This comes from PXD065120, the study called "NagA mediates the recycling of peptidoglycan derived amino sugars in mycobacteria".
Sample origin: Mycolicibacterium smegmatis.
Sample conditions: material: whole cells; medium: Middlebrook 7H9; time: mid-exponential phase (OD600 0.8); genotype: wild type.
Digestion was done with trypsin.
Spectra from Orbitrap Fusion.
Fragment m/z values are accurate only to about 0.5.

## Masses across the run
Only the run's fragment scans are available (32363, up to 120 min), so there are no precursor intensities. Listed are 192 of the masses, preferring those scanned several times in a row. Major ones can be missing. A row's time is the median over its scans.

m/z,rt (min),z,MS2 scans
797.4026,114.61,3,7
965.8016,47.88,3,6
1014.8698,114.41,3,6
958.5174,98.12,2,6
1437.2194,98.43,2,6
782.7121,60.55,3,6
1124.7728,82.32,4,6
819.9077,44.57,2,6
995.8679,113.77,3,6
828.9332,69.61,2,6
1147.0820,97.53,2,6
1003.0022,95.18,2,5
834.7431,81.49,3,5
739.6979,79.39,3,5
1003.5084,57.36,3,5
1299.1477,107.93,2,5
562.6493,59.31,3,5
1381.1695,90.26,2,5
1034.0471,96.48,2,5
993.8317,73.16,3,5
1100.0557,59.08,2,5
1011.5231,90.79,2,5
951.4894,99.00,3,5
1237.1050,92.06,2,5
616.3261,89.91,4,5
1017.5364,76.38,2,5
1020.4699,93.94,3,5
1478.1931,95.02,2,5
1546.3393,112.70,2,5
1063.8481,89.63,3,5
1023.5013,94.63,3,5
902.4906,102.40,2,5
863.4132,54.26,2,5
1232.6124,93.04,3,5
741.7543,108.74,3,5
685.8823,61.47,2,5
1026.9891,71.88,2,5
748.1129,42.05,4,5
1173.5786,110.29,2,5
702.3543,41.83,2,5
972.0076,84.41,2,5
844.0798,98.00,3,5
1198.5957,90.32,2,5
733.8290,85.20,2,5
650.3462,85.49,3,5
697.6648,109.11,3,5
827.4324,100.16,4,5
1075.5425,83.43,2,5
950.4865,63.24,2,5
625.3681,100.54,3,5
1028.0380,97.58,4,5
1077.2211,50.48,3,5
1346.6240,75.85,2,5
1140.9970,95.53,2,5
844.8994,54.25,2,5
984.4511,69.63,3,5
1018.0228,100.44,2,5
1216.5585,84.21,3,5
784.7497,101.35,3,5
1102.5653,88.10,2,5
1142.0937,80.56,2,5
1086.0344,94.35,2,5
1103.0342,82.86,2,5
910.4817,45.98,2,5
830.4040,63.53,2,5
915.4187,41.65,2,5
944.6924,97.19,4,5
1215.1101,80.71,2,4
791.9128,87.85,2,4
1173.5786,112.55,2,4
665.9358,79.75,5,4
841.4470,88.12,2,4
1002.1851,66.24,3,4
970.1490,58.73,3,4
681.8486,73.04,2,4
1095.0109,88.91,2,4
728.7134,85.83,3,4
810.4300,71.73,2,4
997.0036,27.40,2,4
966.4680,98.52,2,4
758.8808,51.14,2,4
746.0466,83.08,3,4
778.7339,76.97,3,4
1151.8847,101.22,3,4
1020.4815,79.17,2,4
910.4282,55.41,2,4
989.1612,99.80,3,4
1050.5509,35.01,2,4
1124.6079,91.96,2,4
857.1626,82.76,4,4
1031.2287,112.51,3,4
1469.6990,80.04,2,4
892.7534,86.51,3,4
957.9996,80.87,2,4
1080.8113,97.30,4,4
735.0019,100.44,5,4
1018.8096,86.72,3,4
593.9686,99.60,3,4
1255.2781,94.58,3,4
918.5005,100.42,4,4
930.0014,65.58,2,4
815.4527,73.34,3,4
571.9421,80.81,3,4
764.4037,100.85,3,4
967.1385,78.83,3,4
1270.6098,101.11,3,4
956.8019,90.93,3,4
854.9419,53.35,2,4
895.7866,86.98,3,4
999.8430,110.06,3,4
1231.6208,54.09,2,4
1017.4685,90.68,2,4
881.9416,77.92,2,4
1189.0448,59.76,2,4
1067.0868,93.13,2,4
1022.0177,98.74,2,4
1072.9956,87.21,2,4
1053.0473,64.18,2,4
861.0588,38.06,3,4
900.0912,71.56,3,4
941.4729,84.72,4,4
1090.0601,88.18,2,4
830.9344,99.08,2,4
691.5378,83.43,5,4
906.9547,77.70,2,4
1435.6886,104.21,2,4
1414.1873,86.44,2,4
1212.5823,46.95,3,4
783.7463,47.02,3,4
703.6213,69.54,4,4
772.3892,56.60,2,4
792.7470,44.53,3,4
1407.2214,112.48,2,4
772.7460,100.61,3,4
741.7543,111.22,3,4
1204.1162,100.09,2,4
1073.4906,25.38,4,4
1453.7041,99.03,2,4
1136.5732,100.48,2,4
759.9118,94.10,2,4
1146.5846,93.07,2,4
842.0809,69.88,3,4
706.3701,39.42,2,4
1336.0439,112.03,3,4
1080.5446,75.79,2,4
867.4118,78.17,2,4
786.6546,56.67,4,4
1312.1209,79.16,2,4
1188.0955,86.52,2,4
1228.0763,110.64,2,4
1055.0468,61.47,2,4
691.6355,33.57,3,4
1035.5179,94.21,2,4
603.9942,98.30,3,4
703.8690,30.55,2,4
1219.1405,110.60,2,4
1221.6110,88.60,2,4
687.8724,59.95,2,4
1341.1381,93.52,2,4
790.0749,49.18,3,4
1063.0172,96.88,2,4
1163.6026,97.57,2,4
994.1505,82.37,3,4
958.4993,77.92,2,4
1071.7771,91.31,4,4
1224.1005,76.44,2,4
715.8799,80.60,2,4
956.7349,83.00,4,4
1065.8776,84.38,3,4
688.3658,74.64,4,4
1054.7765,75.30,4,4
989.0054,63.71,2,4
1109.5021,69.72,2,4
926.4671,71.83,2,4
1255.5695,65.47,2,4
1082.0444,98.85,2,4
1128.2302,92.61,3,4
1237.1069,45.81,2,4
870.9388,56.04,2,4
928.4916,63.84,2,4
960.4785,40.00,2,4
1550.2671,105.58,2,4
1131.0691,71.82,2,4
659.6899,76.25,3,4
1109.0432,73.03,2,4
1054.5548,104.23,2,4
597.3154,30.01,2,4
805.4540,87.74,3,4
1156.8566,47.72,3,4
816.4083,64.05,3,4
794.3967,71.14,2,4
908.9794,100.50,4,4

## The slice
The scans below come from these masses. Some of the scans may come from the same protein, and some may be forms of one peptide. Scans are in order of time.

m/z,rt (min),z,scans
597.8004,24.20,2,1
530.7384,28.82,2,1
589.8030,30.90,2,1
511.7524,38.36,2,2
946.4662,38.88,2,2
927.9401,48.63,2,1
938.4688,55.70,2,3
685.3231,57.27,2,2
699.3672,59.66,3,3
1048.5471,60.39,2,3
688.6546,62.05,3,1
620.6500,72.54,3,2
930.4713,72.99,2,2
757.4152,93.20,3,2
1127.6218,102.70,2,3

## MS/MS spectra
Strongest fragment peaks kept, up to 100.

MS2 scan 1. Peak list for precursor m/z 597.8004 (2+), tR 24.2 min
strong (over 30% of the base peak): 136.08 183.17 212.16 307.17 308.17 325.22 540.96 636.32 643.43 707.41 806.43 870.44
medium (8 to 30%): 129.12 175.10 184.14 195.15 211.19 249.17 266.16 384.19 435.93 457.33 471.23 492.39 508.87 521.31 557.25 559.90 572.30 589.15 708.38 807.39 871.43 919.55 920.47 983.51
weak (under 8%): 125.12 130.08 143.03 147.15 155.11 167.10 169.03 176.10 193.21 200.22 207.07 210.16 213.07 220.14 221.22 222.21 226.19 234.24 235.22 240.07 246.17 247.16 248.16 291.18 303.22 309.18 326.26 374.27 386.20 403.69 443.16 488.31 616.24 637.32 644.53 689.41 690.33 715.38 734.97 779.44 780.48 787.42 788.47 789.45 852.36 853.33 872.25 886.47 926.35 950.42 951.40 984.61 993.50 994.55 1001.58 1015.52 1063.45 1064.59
Proposed peptide: NPLYADAM[Oxidation]KR - confident, 99%
Source protein: Beta-ketoadipyl CoA thiolase (MSMEG_5273, A0R2Y1)
Annotation:
  175.10 y1 +R
  303.22 y2 +K
  521.31 y4 +AM[Oxidation]
  636.32 y5 +D
  707.41 y6 +A
  870.44 y7 +Y
  435.93 y7(2+)
  983.51 y8 +L
  492.39 y8(2+)
  540.96 y9(2+) +P
  212.16 b2 +NP
  325.22 b3 +L
  488.31 b4 +Y
  689.41 y6-H2O
  852.36 y7-H2O
  195.15 b2-NH3
  307.17 b3-H2O
  308.17 b3-NH3
  471.23 b4-NH3
  589.15 precursor-H2O(2+)
  136.08 imm Y
  637.32 y5 M+1
  708.38 y6 M+1
  871.43 y7 M+1
  984.61 y8 M+1

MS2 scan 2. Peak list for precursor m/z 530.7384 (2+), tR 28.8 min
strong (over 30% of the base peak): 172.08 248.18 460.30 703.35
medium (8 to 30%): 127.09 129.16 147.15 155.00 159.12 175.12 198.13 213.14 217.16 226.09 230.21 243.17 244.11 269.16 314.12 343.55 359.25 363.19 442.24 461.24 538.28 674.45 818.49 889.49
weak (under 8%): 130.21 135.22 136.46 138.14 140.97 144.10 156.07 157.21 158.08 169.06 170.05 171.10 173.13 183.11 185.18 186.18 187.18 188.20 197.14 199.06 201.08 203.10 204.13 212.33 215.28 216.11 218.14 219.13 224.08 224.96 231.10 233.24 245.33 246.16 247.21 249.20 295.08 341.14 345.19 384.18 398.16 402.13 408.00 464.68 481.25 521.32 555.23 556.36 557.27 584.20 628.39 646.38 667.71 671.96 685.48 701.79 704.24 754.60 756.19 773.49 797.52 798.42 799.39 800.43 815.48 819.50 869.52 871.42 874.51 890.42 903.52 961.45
Proposed peptide: GNADGWPDTK - confident, 99%
Source protein: Beta-ketoadipyl CoA thiolase (MSMEG_5273, A0R2Y1)
Annotation:
  147.15 y1 +K
  248.18 y2 +T
  363.19 y3 +D
  460.30 y4 +P
  646.38 y5 +W
  703.35 y6 +G
  818.49 y7 +D
  889.49 y8 +A
  172.08 b2 +GN
  243.17 b3 +A
  129.16 y1-H2O
  230.21 y2-H2O
  345.19 y3-H2O
  442.24 y4-H2O
  628.39 y5-H2O
  871.42 y8-H2O
  155.00 b2-NH3
  226.09 b3-NH3
  341.14 b4-NH3
  398.16 b5-NH3
  584.20 b6-NH3
  144.10 a2
  159.12 imm W
  461.24 y4 M+1
  704.24 y6 M+1
  819.50 y7 M+1
  890.42 y8 M+1

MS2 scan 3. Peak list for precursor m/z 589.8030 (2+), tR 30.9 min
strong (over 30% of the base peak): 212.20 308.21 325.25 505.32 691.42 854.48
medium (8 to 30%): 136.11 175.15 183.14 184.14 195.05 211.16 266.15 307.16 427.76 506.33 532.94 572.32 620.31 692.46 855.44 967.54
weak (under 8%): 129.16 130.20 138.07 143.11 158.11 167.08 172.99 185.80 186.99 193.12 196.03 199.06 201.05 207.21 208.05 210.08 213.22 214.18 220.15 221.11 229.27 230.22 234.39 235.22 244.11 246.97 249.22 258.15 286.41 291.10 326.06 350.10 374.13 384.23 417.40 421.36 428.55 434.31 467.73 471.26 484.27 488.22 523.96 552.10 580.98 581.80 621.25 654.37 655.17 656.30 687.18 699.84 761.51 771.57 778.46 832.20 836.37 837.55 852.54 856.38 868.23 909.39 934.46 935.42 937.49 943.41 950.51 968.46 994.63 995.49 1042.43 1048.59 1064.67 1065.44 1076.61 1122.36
Relative to scan 1, the neutral mass is about 15.99 Da lighter. The peaks in common include that scan's b2, b3 and y1. Shifted by that mass, divided by the ion's charge: that scan's y4 to 505.32, y5 to 620.31, y6 to 691.42, y7 to 854.48, y7(2+) to 427.76.
Proposed peptide: NPLYADAMKR - confident, 99%
Source protein: Beta-ketoadipyl CoA thiolase (MSMEG_5273, A0R2Y1)
Annotation:
  175.15 y1 +R
  434.31 y3 +MK
  505.32 y4 +A
  620.31 y5 +D
  691.42 y6 +A
  854.48 y7 +Y
  427.76 y7(2+)
  967.54 y8 +L
  484.27 y8(2+)
  1064.67 y9 +P
  532.94 y9(2+)
  212.20 b2 +NP
  325.25 b3 +L
  836.37 y7-H2O
  950.51 y8-NH3
  195.05 b2-NH3
  307.16 b3-H2O
  308.21 b3-NH3
  471.26 b4-NH3
  580.98 precursor-H2O(2+)
  136.11 imm Y
  506.33 y4 M+1
  621.25 y5 M+1
  692.46 y6 M+1
  855.44 y7 M+1
  968.46 y8 M+1

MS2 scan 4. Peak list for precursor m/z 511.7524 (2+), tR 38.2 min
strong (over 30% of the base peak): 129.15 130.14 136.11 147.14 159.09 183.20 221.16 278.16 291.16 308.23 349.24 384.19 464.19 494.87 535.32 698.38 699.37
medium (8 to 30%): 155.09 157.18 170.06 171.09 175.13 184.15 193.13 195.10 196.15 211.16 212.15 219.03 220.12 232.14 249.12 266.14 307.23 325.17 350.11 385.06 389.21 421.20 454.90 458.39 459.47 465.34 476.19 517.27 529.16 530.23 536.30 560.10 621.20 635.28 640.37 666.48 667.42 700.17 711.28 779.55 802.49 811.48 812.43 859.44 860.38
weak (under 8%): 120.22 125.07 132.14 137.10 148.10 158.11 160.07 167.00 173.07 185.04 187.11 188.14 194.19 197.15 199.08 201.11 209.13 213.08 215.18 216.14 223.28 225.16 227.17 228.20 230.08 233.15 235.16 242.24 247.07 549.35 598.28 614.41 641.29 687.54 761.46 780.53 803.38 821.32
Compared with scan 3, this peptide measures about 156.10 Da lighter. Recurring here: that scan's b2 and b3. Shifted by that mass: that scan's y3 to 278.16 (y2 here), y4 to 349.24 (y3 here), y5 to 464.19 (y4 here), y6 to 535.32 (y5 here), y7 to 698.38 (y6 here).
Proposed peptide: NPLYADAMK - confident, 99%
Source protein: Beta-ketoadipyl CoA thiolase (MSMEG_5273, A0R2Y1)
Annotation:
  147.14 y1 +K
  278.16 y2 +M
  349.24 y3 +A
  464.19 y4 +D
  535.32 y5 +A
  698.38 y6 +Y
  811.48 y7 +L
  454.90 y8(2+) +P
  212.15 b2 +NP
  325.17 b3 +L
  129.15 y1-H2O
  130.14 y1-NH3
  517.27 y5-H2O
  195.10 b2-NH3
  307.23 b3-H2O
  308.23 b3-NH3
  859.44 b8-NH3
  136.11 imm Y
  465.34 y4 M+1
  536.30 y5 M+1
  699.37 y6 M+1
  812.43 y7 M+1

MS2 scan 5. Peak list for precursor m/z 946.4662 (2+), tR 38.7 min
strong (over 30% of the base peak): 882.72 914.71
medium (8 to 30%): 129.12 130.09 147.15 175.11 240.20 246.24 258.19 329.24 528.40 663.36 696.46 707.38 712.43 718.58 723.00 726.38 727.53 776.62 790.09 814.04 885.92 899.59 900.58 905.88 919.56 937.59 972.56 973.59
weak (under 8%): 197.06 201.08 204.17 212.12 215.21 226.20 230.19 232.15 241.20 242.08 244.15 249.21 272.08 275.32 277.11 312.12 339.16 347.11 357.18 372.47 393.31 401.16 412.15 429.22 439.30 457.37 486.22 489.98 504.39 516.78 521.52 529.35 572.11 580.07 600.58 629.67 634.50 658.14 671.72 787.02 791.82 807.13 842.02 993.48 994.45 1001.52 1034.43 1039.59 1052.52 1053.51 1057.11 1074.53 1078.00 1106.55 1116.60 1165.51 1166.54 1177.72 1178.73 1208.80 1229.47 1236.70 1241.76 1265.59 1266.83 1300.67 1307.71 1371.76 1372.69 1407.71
Proposed peptide: GSLVEM[Oxidation]RPDDLAAQM[Oxidation]VK - probable, 90%
Source protein: Beta-ketoadipyl CoA thiolase (MSMEG_5273, A0R2Y1)
Annotation:
  147.15 y1 +K
  246.24 y2 +V
  393.31 y3 +M[Oxidation]
  663.36 y6 +AAQ
  776.62 y7 +L
  258.19 b3 +GSL
  357.18 b4 +V
  486.22 b5 +E
  1001.52 b9
  1116.60 b10 +D
  1300.67 b12 +LA
  1371.76 b13 +A
  129.12 y1-H2O
  1241.76 y11-H2O
  240.20 b3-H2O
  339.16 b4-H2O
  230.19 a3
  329.24 a4
  937.59 precursor-H2O(2+)
  1372.69 b13 M+1

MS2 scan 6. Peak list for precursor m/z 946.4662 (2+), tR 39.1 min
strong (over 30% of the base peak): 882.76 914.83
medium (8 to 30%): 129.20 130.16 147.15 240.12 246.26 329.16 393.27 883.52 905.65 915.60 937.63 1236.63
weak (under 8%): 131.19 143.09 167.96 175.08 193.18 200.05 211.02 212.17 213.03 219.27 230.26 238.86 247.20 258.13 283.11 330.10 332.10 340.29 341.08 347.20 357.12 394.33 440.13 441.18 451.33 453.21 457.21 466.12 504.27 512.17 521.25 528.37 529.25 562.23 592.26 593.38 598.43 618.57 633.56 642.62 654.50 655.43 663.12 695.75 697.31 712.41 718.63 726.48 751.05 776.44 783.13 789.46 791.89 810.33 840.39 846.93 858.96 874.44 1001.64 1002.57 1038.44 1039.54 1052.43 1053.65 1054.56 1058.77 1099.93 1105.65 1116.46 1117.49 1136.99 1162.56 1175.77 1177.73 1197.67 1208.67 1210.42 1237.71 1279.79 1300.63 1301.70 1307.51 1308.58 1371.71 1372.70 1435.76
Same precursor as scan 5 and at about the same time. Shared peaks include scan 5's b9, b10, b12, b13, y1, y2, y3 and y7.
Proposed peptide: GSLVEM[Oxidation]RPDDLAAQM[Oxidation]VK - confident, 99%
Source protein: Beta-ketoadipyl CoA thiolase (MSMEG_5273, A0R2Y1)
Annotation:
  147.15 y1 +K
  246.26 y2 +V
  393.27 y3 +M[Oxidation]
  521.25 y4 +Q
  592.26 y5 +A
  776.44 y7 +LA
  258.13 b3 +GSL
  789.46 b7
  1001.64 b9 +PD
  1116.46 b10 +D
  1300.63 b12 +LA
  1371.71 b13 +A
  129.20 y1-H2O
  240.12 b3-H2O
  230.26 a3
  329.16 a4
  937.63 precursor-H2O(2+)
  394.33 y3 M+1
  1002.57 b9 M+1
  1117.49 b10 M+1
  1301.70 b12 M+1

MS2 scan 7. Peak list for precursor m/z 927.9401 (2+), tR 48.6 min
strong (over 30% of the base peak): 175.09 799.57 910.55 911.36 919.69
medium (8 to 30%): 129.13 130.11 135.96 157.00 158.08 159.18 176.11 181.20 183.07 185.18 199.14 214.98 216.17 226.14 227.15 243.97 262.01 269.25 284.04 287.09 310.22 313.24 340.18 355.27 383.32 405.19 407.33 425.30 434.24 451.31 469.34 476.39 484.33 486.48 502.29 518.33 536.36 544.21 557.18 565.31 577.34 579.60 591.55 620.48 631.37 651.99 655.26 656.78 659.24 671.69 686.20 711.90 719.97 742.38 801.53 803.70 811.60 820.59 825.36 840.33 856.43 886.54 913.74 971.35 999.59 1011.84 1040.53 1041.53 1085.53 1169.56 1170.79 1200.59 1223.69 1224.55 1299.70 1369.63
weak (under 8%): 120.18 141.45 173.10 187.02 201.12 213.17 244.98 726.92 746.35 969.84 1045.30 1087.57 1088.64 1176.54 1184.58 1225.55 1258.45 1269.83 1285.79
Proposed peptide: SQNRAEEAINSGFFER - confident, 99%
Source protein: Beta-ketoadipyl CoA thiolase (MSMEG_5273, A0R2Y1)
Annotation:
  175.09 y1 +R
  451.31 y3 +FE
  655.26 y5 +GF
  742.38 y6 +S
  856.43 y7 +N
  1040.53 y9 +AI
  1169.56 y10 +E
  1369.63 y12 +AE
  820.59 y14(2+) +NR
  686.20 b6
  886.54 b8 +EA
  999.59 b9 +I
  1200.59 b11 +NS
  158.08 y1-NH3
  434.24 y3-NH3
  199.14 b2-NH3
  557.18 b5 or b10(2+)
  120.18 imm F
  1041.53 y9 M+1

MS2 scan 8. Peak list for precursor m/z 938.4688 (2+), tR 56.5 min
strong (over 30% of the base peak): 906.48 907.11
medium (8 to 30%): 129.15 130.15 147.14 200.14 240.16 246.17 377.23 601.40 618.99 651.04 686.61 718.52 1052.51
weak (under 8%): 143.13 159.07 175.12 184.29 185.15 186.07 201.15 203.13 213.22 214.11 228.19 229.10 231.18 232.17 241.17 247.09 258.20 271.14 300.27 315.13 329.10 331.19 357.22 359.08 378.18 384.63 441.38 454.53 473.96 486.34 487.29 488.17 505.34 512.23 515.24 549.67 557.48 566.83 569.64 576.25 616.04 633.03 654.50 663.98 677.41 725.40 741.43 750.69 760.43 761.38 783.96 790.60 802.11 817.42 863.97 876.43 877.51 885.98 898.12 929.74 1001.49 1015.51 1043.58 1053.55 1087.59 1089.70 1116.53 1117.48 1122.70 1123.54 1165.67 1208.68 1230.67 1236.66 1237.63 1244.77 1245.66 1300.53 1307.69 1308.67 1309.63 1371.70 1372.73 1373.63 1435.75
Compared with scan 5, the neutral mass is about 15.99 Da lighter. Shared peaks include scan 5's b3, b4, b5, b9, b10, b13, y1 and y2. Shifted by that mass: that scan's y3 to 377.23, y7 to 760.43.
Proposed peptide: GSLVEM[Oxidation]RPDDLAAQMVK - confident, 99%
Source protein: Beta-ketoadipyl CoA thiolase (MSMEG_5273, A0R2Y1)
Annotation:
  147.14 y1 +K
  246.17 y2 +V
  377.23 y3 +M
  505.34 y4 +Q
  576.25 y5 +A
  760.43 y7 +LA
  1087.59 y10 +PDD
  258.20 b3 +GSL
  357.22 b4 +V
  486.34 b5 +E
  1001.49 b9
  1116.53 b10 +D
  651.04 b12(2+) +LA
  1371.70 b13 +A
  129.15 y1-H2O
  130.15 y1-NH3
  228.19 y2-H2O
  1372.73 y12-H2O
  240.16 b3-H2O
  378.18 y3 M+1
  1117.48 b10 M+1

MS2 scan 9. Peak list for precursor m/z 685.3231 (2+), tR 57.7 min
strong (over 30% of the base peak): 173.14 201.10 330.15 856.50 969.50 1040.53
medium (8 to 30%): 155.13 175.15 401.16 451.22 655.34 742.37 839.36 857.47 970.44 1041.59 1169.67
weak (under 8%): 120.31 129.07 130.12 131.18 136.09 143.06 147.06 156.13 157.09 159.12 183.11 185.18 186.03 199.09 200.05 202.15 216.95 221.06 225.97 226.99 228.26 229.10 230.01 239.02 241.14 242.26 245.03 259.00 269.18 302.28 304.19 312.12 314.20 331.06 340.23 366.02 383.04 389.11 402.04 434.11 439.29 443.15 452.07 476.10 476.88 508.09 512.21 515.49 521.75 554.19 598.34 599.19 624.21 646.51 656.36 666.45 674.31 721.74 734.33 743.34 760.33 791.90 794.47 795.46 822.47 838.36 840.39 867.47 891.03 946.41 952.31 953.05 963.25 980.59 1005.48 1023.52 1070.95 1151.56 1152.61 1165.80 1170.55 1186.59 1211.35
Relative to scan 7, the neutral mass is about 485.23 Da lighter. Recurring here: that scan's y1, y3, y5, y6, y7, y9 and y10. Shifted by that mass: that scan's b6 to 201.10 (b2 here), b8 to 401.16 (b4 here).
Proposed peptide: AEEAINSGFFER - confident, 99%
Source protein: Beta-ketoadipyl CoA thiolase (MSMEG_5273, A0R2Y1)
Annotation:
  175.15 y1 +R
  304.19 y2 +E
  451.22 y3 +F
  598.34 y4 +F
  655.34 y5 +G
  742.37 y6 +S
  856.50 y7 +N
  969.50 y8 +I
  1040.53 y9 +A
  1169.67 y10 +E
  201.10 b2 +AE
  330.15 b3 +E
  401.16 b4 +A
  157.09 y1-H2O
  838.36 y7-H2O
  839.36 y7-NH3
  1023.52 y9-NH3
  1151.56 y10-H2O
  1152.61 y10-NH3
  183.11 b2-H2O
  312.12 b3-H2O
  173.14 a2
  302.28 a3
  402.04 b4 M+1
  452.07 y3 M+1
  656.36 y5 M+1
  743.34 y6 M+1
  840.39 y7-NH3 M+1
  857.47 y7 M+1
  970.44 y8 M+1
  1041.59 y9 M+1
  1170.55 y10 M+1

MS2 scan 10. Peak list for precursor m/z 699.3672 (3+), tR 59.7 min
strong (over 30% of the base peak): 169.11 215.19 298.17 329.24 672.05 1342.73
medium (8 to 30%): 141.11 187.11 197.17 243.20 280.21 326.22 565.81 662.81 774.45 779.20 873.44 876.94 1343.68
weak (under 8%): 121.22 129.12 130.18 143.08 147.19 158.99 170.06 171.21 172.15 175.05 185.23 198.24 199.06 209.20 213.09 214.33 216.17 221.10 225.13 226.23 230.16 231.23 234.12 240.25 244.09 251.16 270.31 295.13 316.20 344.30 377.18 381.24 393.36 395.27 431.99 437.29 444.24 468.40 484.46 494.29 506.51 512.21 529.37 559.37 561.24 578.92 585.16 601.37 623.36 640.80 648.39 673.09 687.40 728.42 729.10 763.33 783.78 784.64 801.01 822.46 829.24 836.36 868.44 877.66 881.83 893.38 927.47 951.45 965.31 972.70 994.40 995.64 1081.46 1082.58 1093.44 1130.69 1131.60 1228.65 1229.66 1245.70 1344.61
Proposed peptide: EITPVTLPDGTVVSKDDGPR - confident, 99%
Source protein: Beta-ketoadipyl CoA thiolase (MSMEG_5273, A0R2Y1)
Annotation:
  329.24 y3 +GPR
  444.24 y4 +D
  559.37 y5 +D
  280.21 y5(2+)
  687.40 y6 +K
  774.45 y7 +S
  873.44 y8 +V
  972.70 y9 +V
  1130.69 y11 +GT
  565.81 y11(2+)
  1245.70 y12 +D
  1342.73 y13 +P
  672.05 y13(2+)
  728.42 y14(2+) +L
  779.20 y15(2+) +T
  876.94 y17(2+) +PV
  243.20 b2 +EI
  662.81 y13-H2O(2+)
  225.13 b2-H2O
  326.22 b3-H2O
  215.19 a2
  316.20 a3
  1131.60 y11 M+1
  1343.68 y13 M+1

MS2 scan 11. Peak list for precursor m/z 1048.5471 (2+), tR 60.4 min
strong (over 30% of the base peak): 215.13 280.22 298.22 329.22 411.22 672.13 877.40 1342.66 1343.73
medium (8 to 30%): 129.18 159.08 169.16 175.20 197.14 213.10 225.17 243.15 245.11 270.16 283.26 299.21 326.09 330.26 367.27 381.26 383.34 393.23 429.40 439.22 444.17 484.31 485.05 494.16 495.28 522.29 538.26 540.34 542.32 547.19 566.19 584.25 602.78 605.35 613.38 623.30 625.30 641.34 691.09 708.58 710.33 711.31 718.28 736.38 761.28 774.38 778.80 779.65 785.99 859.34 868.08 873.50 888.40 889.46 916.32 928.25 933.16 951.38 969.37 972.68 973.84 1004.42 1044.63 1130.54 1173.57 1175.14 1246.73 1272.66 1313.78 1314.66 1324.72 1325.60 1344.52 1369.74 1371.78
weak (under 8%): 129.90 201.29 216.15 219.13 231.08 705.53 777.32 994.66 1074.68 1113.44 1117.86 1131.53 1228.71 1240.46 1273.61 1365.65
Same neutral mass as scan 10, at another charge. The peaks in common include scan 10's y3, y4, y7, y8, y11, y13, y13(2+) and y17(2+).
Proposed peptide: EITPVTLPDGTVVSKDDGPR - confident, 99%
Source protein: Beta-ketoadipyl CoA thiolase (MSMEG_5273, A0R2Y1)
Annotation:
  175.20 y1 +R
  329.22 y3 +GP
  444.17 y4 +D
  774.38 y7 +SKD
  873.50 y8 +V
  1130.54 y11 +GTV
  1342.66 y13 +PD
  672.13 y13(2+)
  877.40 y17(2+)
  243.15 b2 +EI
  540.34 b5 +TPV
  641.34 b6 +T
  1113.44 y11-NH3
  1228.71 y12-NH3
  225.17 b2-H2O
  326.09 b3-H2O
  522.29 b5-H2O
  736.38 b7-H2O
  215.13 a2
  613.38 a6
  623.30 b6-H2O or y12(2+)
  1131.53 y11 M+1
  1343.73 y13 M+1

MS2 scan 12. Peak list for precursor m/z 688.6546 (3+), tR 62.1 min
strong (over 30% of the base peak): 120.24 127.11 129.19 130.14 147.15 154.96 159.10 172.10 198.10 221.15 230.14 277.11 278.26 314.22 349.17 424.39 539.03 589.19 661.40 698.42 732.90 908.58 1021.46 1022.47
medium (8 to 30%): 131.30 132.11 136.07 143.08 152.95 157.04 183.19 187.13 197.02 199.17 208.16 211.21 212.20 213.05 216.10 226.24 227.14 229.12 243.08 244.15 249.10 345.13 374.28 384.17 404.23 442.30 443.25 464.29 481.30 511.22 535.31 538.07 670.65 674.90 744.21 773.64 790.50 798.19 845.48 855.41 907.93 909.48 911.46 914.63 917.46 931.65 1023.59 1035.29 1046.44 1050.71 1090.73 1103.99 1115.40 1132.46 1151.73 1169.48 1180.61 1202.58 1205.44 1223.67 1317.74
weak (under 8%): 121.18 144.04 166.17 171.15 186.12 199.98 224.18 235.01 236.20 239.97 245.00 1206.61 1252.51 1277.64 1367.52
Compared with scan 2, the neutral mass is about 1003.48 Da heavier. The peaks in common include scan 2's b2, b3 and y1.
Proposed peptide: GNADGWPDTKNPLYADAMK - confident, 99%
Source protein: Beta-ketoadipyl CoA thiolase (MSMEG_5273, A0R2Y1)
Annotation:
  147.15 y1 +K
  349.17 y3 +AM
  464.29 y4 +D
  535.31 y5 +A
  698.42 y6 +Y
  908.58 y8 +PL
  911.46 y16(2+)
  172.10 b2 +GN
  243.08 b3 +A
  129.19 y1-H2O
  226.24 b3-NH3
  674.90 b13-H2O(2+) or y12-H2O(2+)
  136.07 imm Y
  159.10 imm W
  909.48 y8 M+1

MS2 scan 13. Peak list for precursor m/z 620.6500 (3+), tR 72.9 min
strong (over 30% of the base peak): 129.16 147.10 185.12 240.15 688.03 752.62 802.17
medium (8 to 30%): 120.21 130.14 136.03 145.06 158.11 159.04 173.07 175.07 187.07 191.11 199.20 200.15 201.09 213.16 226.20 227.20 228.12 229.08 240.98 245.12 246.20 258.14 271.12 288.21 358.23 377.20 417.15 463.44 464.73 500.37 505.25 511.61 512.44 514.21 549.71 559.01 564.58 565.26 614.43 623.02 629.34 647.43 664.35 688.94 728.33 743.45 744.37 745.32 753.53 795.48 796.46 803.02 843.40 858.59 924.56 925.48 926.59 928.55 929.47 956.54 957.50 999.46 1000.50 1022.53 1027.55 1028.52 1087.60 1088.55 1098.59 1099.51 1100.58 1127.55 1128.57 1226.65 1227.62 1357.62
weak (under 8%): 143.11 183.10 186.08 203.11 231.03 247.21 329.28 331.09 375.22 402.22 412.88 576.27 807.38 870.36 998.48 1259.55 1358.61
Against scan 8, the neutral mass is about 15.99 Da lighter. Shared peaks include scan 8's b3, y1, y2, y3, y4, y5 and y10.
Proposed peptide: GSLVEMRPDDLAAQMVK - confident, 99%
Source protein: Beta-ketoadipyl CoA thiolase (MSMEG_5273, A0R2Y1)
Annotation:
  147.10 y1 +K
  246.20 y2 +V
  377.20 y3 +M
  505.25 y4 +Q
  576.27 y5 +A
  647.43 y6 +A
  1087.60 y10
  688.03 y12(2+) +MR
  752.62 y13(2+) +E
  802.17 y14(2+) +V
  858.59 y15(2+) +L
  145.06 b2 +GS
  258.14 b3 +L
  870.36 b8
  129.16 y1-H2O
  629.34 y6-H2O
  240.15 b3-H2O
  329.28 a4
  743.45 y7-NH3 or y13-H2O(2+)

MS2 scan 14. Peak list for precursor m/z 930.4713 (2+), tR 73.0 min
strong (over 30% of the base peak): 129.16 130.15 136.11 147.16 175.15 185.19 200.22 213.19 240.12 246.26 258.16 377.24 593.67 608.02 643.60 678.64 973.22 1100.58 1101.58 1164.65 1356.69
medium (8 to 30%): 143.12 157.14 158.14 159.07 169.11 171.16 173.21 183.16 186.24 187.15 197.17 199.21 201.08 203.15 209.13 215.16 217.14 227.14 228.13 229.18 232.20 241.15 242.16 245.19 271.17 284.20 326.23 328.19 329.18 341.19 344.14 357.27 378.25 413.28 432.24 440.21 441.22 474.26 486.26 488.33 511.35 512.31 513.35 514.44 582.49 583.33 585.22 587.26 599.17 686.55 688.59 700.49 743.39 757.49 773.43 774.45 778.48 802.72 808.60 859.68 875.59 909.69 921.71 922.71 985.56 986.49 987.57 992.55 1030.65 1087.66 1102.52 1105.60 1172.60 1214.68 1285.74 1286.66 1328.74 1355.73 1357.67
The same neutral mass as scan 13, at another charge and at about the same time. Recurring here: that scan's b3, y1, y2, y3 and y10.
Proposed peptide: GSLVEMRPDDLAAQMVK - confident, 99%
Source protein: Beta-ketoadipyl CoA thiolase (MSMEG_5273, A0R2Y1)
Annotation:
  147.16 y1 +K
  246.26 y2 +V
  377.24 y3 +M
  875.59 y8
  1087.66 y10 +PD
  258.16 b3 +GSL
  357.27 b4 +V
  486.26 b5 +E
  773.43 b7 +MR
  985.56 b9 +PD
  1100.58 b10 +D
  1355.73 b13 +LAA
  129.16 y1-H2O
  488.33 y4-NH3
  240.12 b3-H2O
  921.71 precursor-H2O(2+)

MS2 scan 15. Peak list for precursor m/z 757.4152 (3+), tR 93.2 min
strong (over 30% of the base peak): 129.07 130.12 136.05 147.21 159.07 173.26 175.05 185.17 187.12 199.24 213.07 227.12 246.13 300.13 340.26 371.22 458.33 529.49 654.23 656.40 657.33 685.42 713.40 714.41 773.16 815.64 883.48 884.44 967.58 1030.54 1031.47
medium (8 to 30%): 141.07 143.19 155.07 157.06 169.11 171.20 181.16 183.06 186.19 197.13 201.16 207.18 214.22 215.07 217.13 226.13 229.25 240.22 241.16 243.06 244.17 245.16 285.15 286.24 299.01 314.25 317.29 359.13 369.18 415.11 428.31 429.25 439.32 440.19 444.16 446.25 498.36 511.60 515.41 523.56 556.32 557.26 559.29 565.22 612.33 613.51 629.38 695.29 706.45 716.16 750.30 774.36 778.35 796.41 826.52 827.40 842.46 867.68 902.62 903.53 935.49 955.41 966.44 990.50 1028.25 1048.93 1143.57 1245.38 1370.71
Proposed peptide: IVSTGVSGLSPEIM[Oxidation]GLGPIEAVK - confident, 99%
Source protein: Beta-ketoadipyl CoA thiolase (MSMEG_5273, A0R2Y1)
Annotation:
  147.21 y1 +K
  246.13 y2 +V
  317.29 y3 +A
  159.07 y3(2+)
  446.25 y4 +E
  559.29 y5 +I
  656.40 y6 +P
  713.40 y7 +G
  826.52 y8 +L
  883.48 y9 +G
  1030.54 y10 +M[Oxidation]
  1143.57 y11 +I
  685.42 y13(2+) +PE
  935.49 y19(2+)
  213.07 b2 +IV
  300.13 b3 +S
  458.33 b5 +TG
  129.07 y1-H2O
  796.41 b9-H2O
  185.17 a2
  714.41 y7 M+1
  884.44 y9 M+1
  1031.47 y10 M+1

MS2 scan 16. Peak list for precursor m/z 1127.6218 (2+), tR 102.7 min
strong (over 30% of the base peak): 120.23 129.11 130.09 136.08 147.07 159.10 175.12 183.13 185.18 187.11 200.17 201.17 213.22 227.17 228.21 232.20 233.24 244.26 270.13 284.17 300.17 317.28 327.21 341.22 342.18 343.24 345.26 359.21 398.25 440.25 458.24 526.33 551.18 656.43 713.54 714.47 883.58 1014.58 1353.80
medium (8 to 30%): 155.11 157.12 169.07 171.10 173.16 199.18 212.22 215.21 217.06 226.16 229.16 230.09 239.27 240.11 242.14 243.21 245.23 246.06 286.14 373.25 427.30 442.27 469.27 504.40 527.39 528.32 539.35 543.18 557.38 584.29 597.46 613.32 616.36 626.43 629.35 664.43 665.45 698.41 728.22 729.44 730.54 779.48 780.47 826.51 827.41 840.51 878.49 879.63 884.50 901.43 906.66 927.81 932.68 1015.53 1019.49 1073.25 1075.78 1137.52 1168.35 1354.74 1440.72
Relative to scan 15, the neutral mass is about 15.99 Da lighter. Recurring here: that scan's b3, b5, y1, y3, y6, y7, y8 and y9. Moved by the same mass, divided by the ion's charge: that scan's y10 to 1014.58, y19(2+) to 927.81.
Proposed peptide: IVSTGVSGLSPEIMGLGPIEAVK - confident, 99%
Source protein: Beta-ketoadipyl CoA thiolase (MSMEG_5273, A0R2Y1)
Annotation:
  147.07 y1 +K
  317.28 y3 +AV
  656.43 y6 +PIE
  713.54 y7 +G
  826.51 y8 +L
  883.58 y9 +G
  1014.58 y10 +M
  1353.80 y13 +PEI
  1440.72 y14 +S
  927.81 y19(2+)
  213.22 b2 +IV
  300.17 b3 +S
  458.24 b5 +TG
  557.38 b6 +V
  901.43 b10
  129.11 y1-H2O
  440.25 b5-H2O
  539.35 b6-H2O
  626.43 b7-H2O
  185.18 a2
  373.25 a4
  616.36 a7
  714.47 y7 M+1
  884.50 y9 M+1
  1015.53 y10 M+1
  1354.74 y13 M+1

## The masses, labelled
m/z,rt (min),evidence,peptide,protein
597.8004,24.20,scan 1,NPLYADAM[Oxidation]KR,Beta-ketoadipyl CoA thiolase (A0R2Y1)
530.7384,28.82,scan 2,GNADGWPDTK,Beta-ketoadipyl CoA thiolase (A0R2Y1)
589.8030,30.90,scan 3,NPLYADAMKR,Beta-ketoadipyl CoA thiolase (A0R2Y1)
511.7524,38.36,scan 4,NPLYADAMK,Beta-ketoadipyl CoA thiolase (A0R2Y1)
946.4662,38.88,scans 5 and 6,GSLVEM[Oxidation]RPDDLAAQM[Oxidation]VK,Beta-ketoadipyl CoA thiolase (A0R2Y1)
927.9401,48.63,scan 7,SQNRAEEAINSGFFER,Beta-ketoadipyl CoA thiolase (A0R2Y1)
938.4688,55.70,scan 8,GSLVEM[Oxidation]RPDDLAAQMVK,Beta-ketoadipyl CoA thiolase (A0R2Y1)
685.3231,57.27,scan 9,AEEAINSGFFER,Beta-ketoadipyl CoA thiolase (A0R2Y1)
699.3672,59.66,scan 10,EITPVTLPDGTVVSKDDGPR,Beta-ketoadipyl CoA thiolase (A0R2Y1)
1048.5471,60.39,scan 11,EITPVTLPDGTVVSKDDGPR,Beta-ketoadipyl CoA thiolase (A0R2Y1)
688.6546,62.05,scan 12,GNADGWPDTKNPLYADAMK,Beta-ketoadipyl CoA thiolase (A0R2Y1)
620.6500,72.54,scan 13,GSLVEMRPDDLAAQMVK,Beta-ketoadipyl CoA thiolase (A0R2Y1)
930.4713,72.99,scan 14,GSLVEMRPDDLAAQMVK,Beta-ketoadipyl CoA thiolase (A0R2Y1)
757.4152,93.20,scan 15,IVSTGVSGLSPEIM[Oxidation]GLGPIEAVK,Beta-ketoadipyl CoA thiolase (A0R2Y1)
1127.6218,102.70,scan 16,IVSTGVSGLSPEIMGLGPIEAVK,Beta-ketoadipyl CoA thiolase (A0R2Y1)

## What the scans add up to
- Scans 1, 2, 3, 4, 5, 6, 7, 8, 9, 10, 11, 12, 13, 14, 15 and 16: 9 peptides of Beta-ketoadipyl CoA thiolase (MSMEG_5273, A0R2Y1). These scans cover residues 20-36, 126-145, 197-232 and 287-309 of its 405 residues.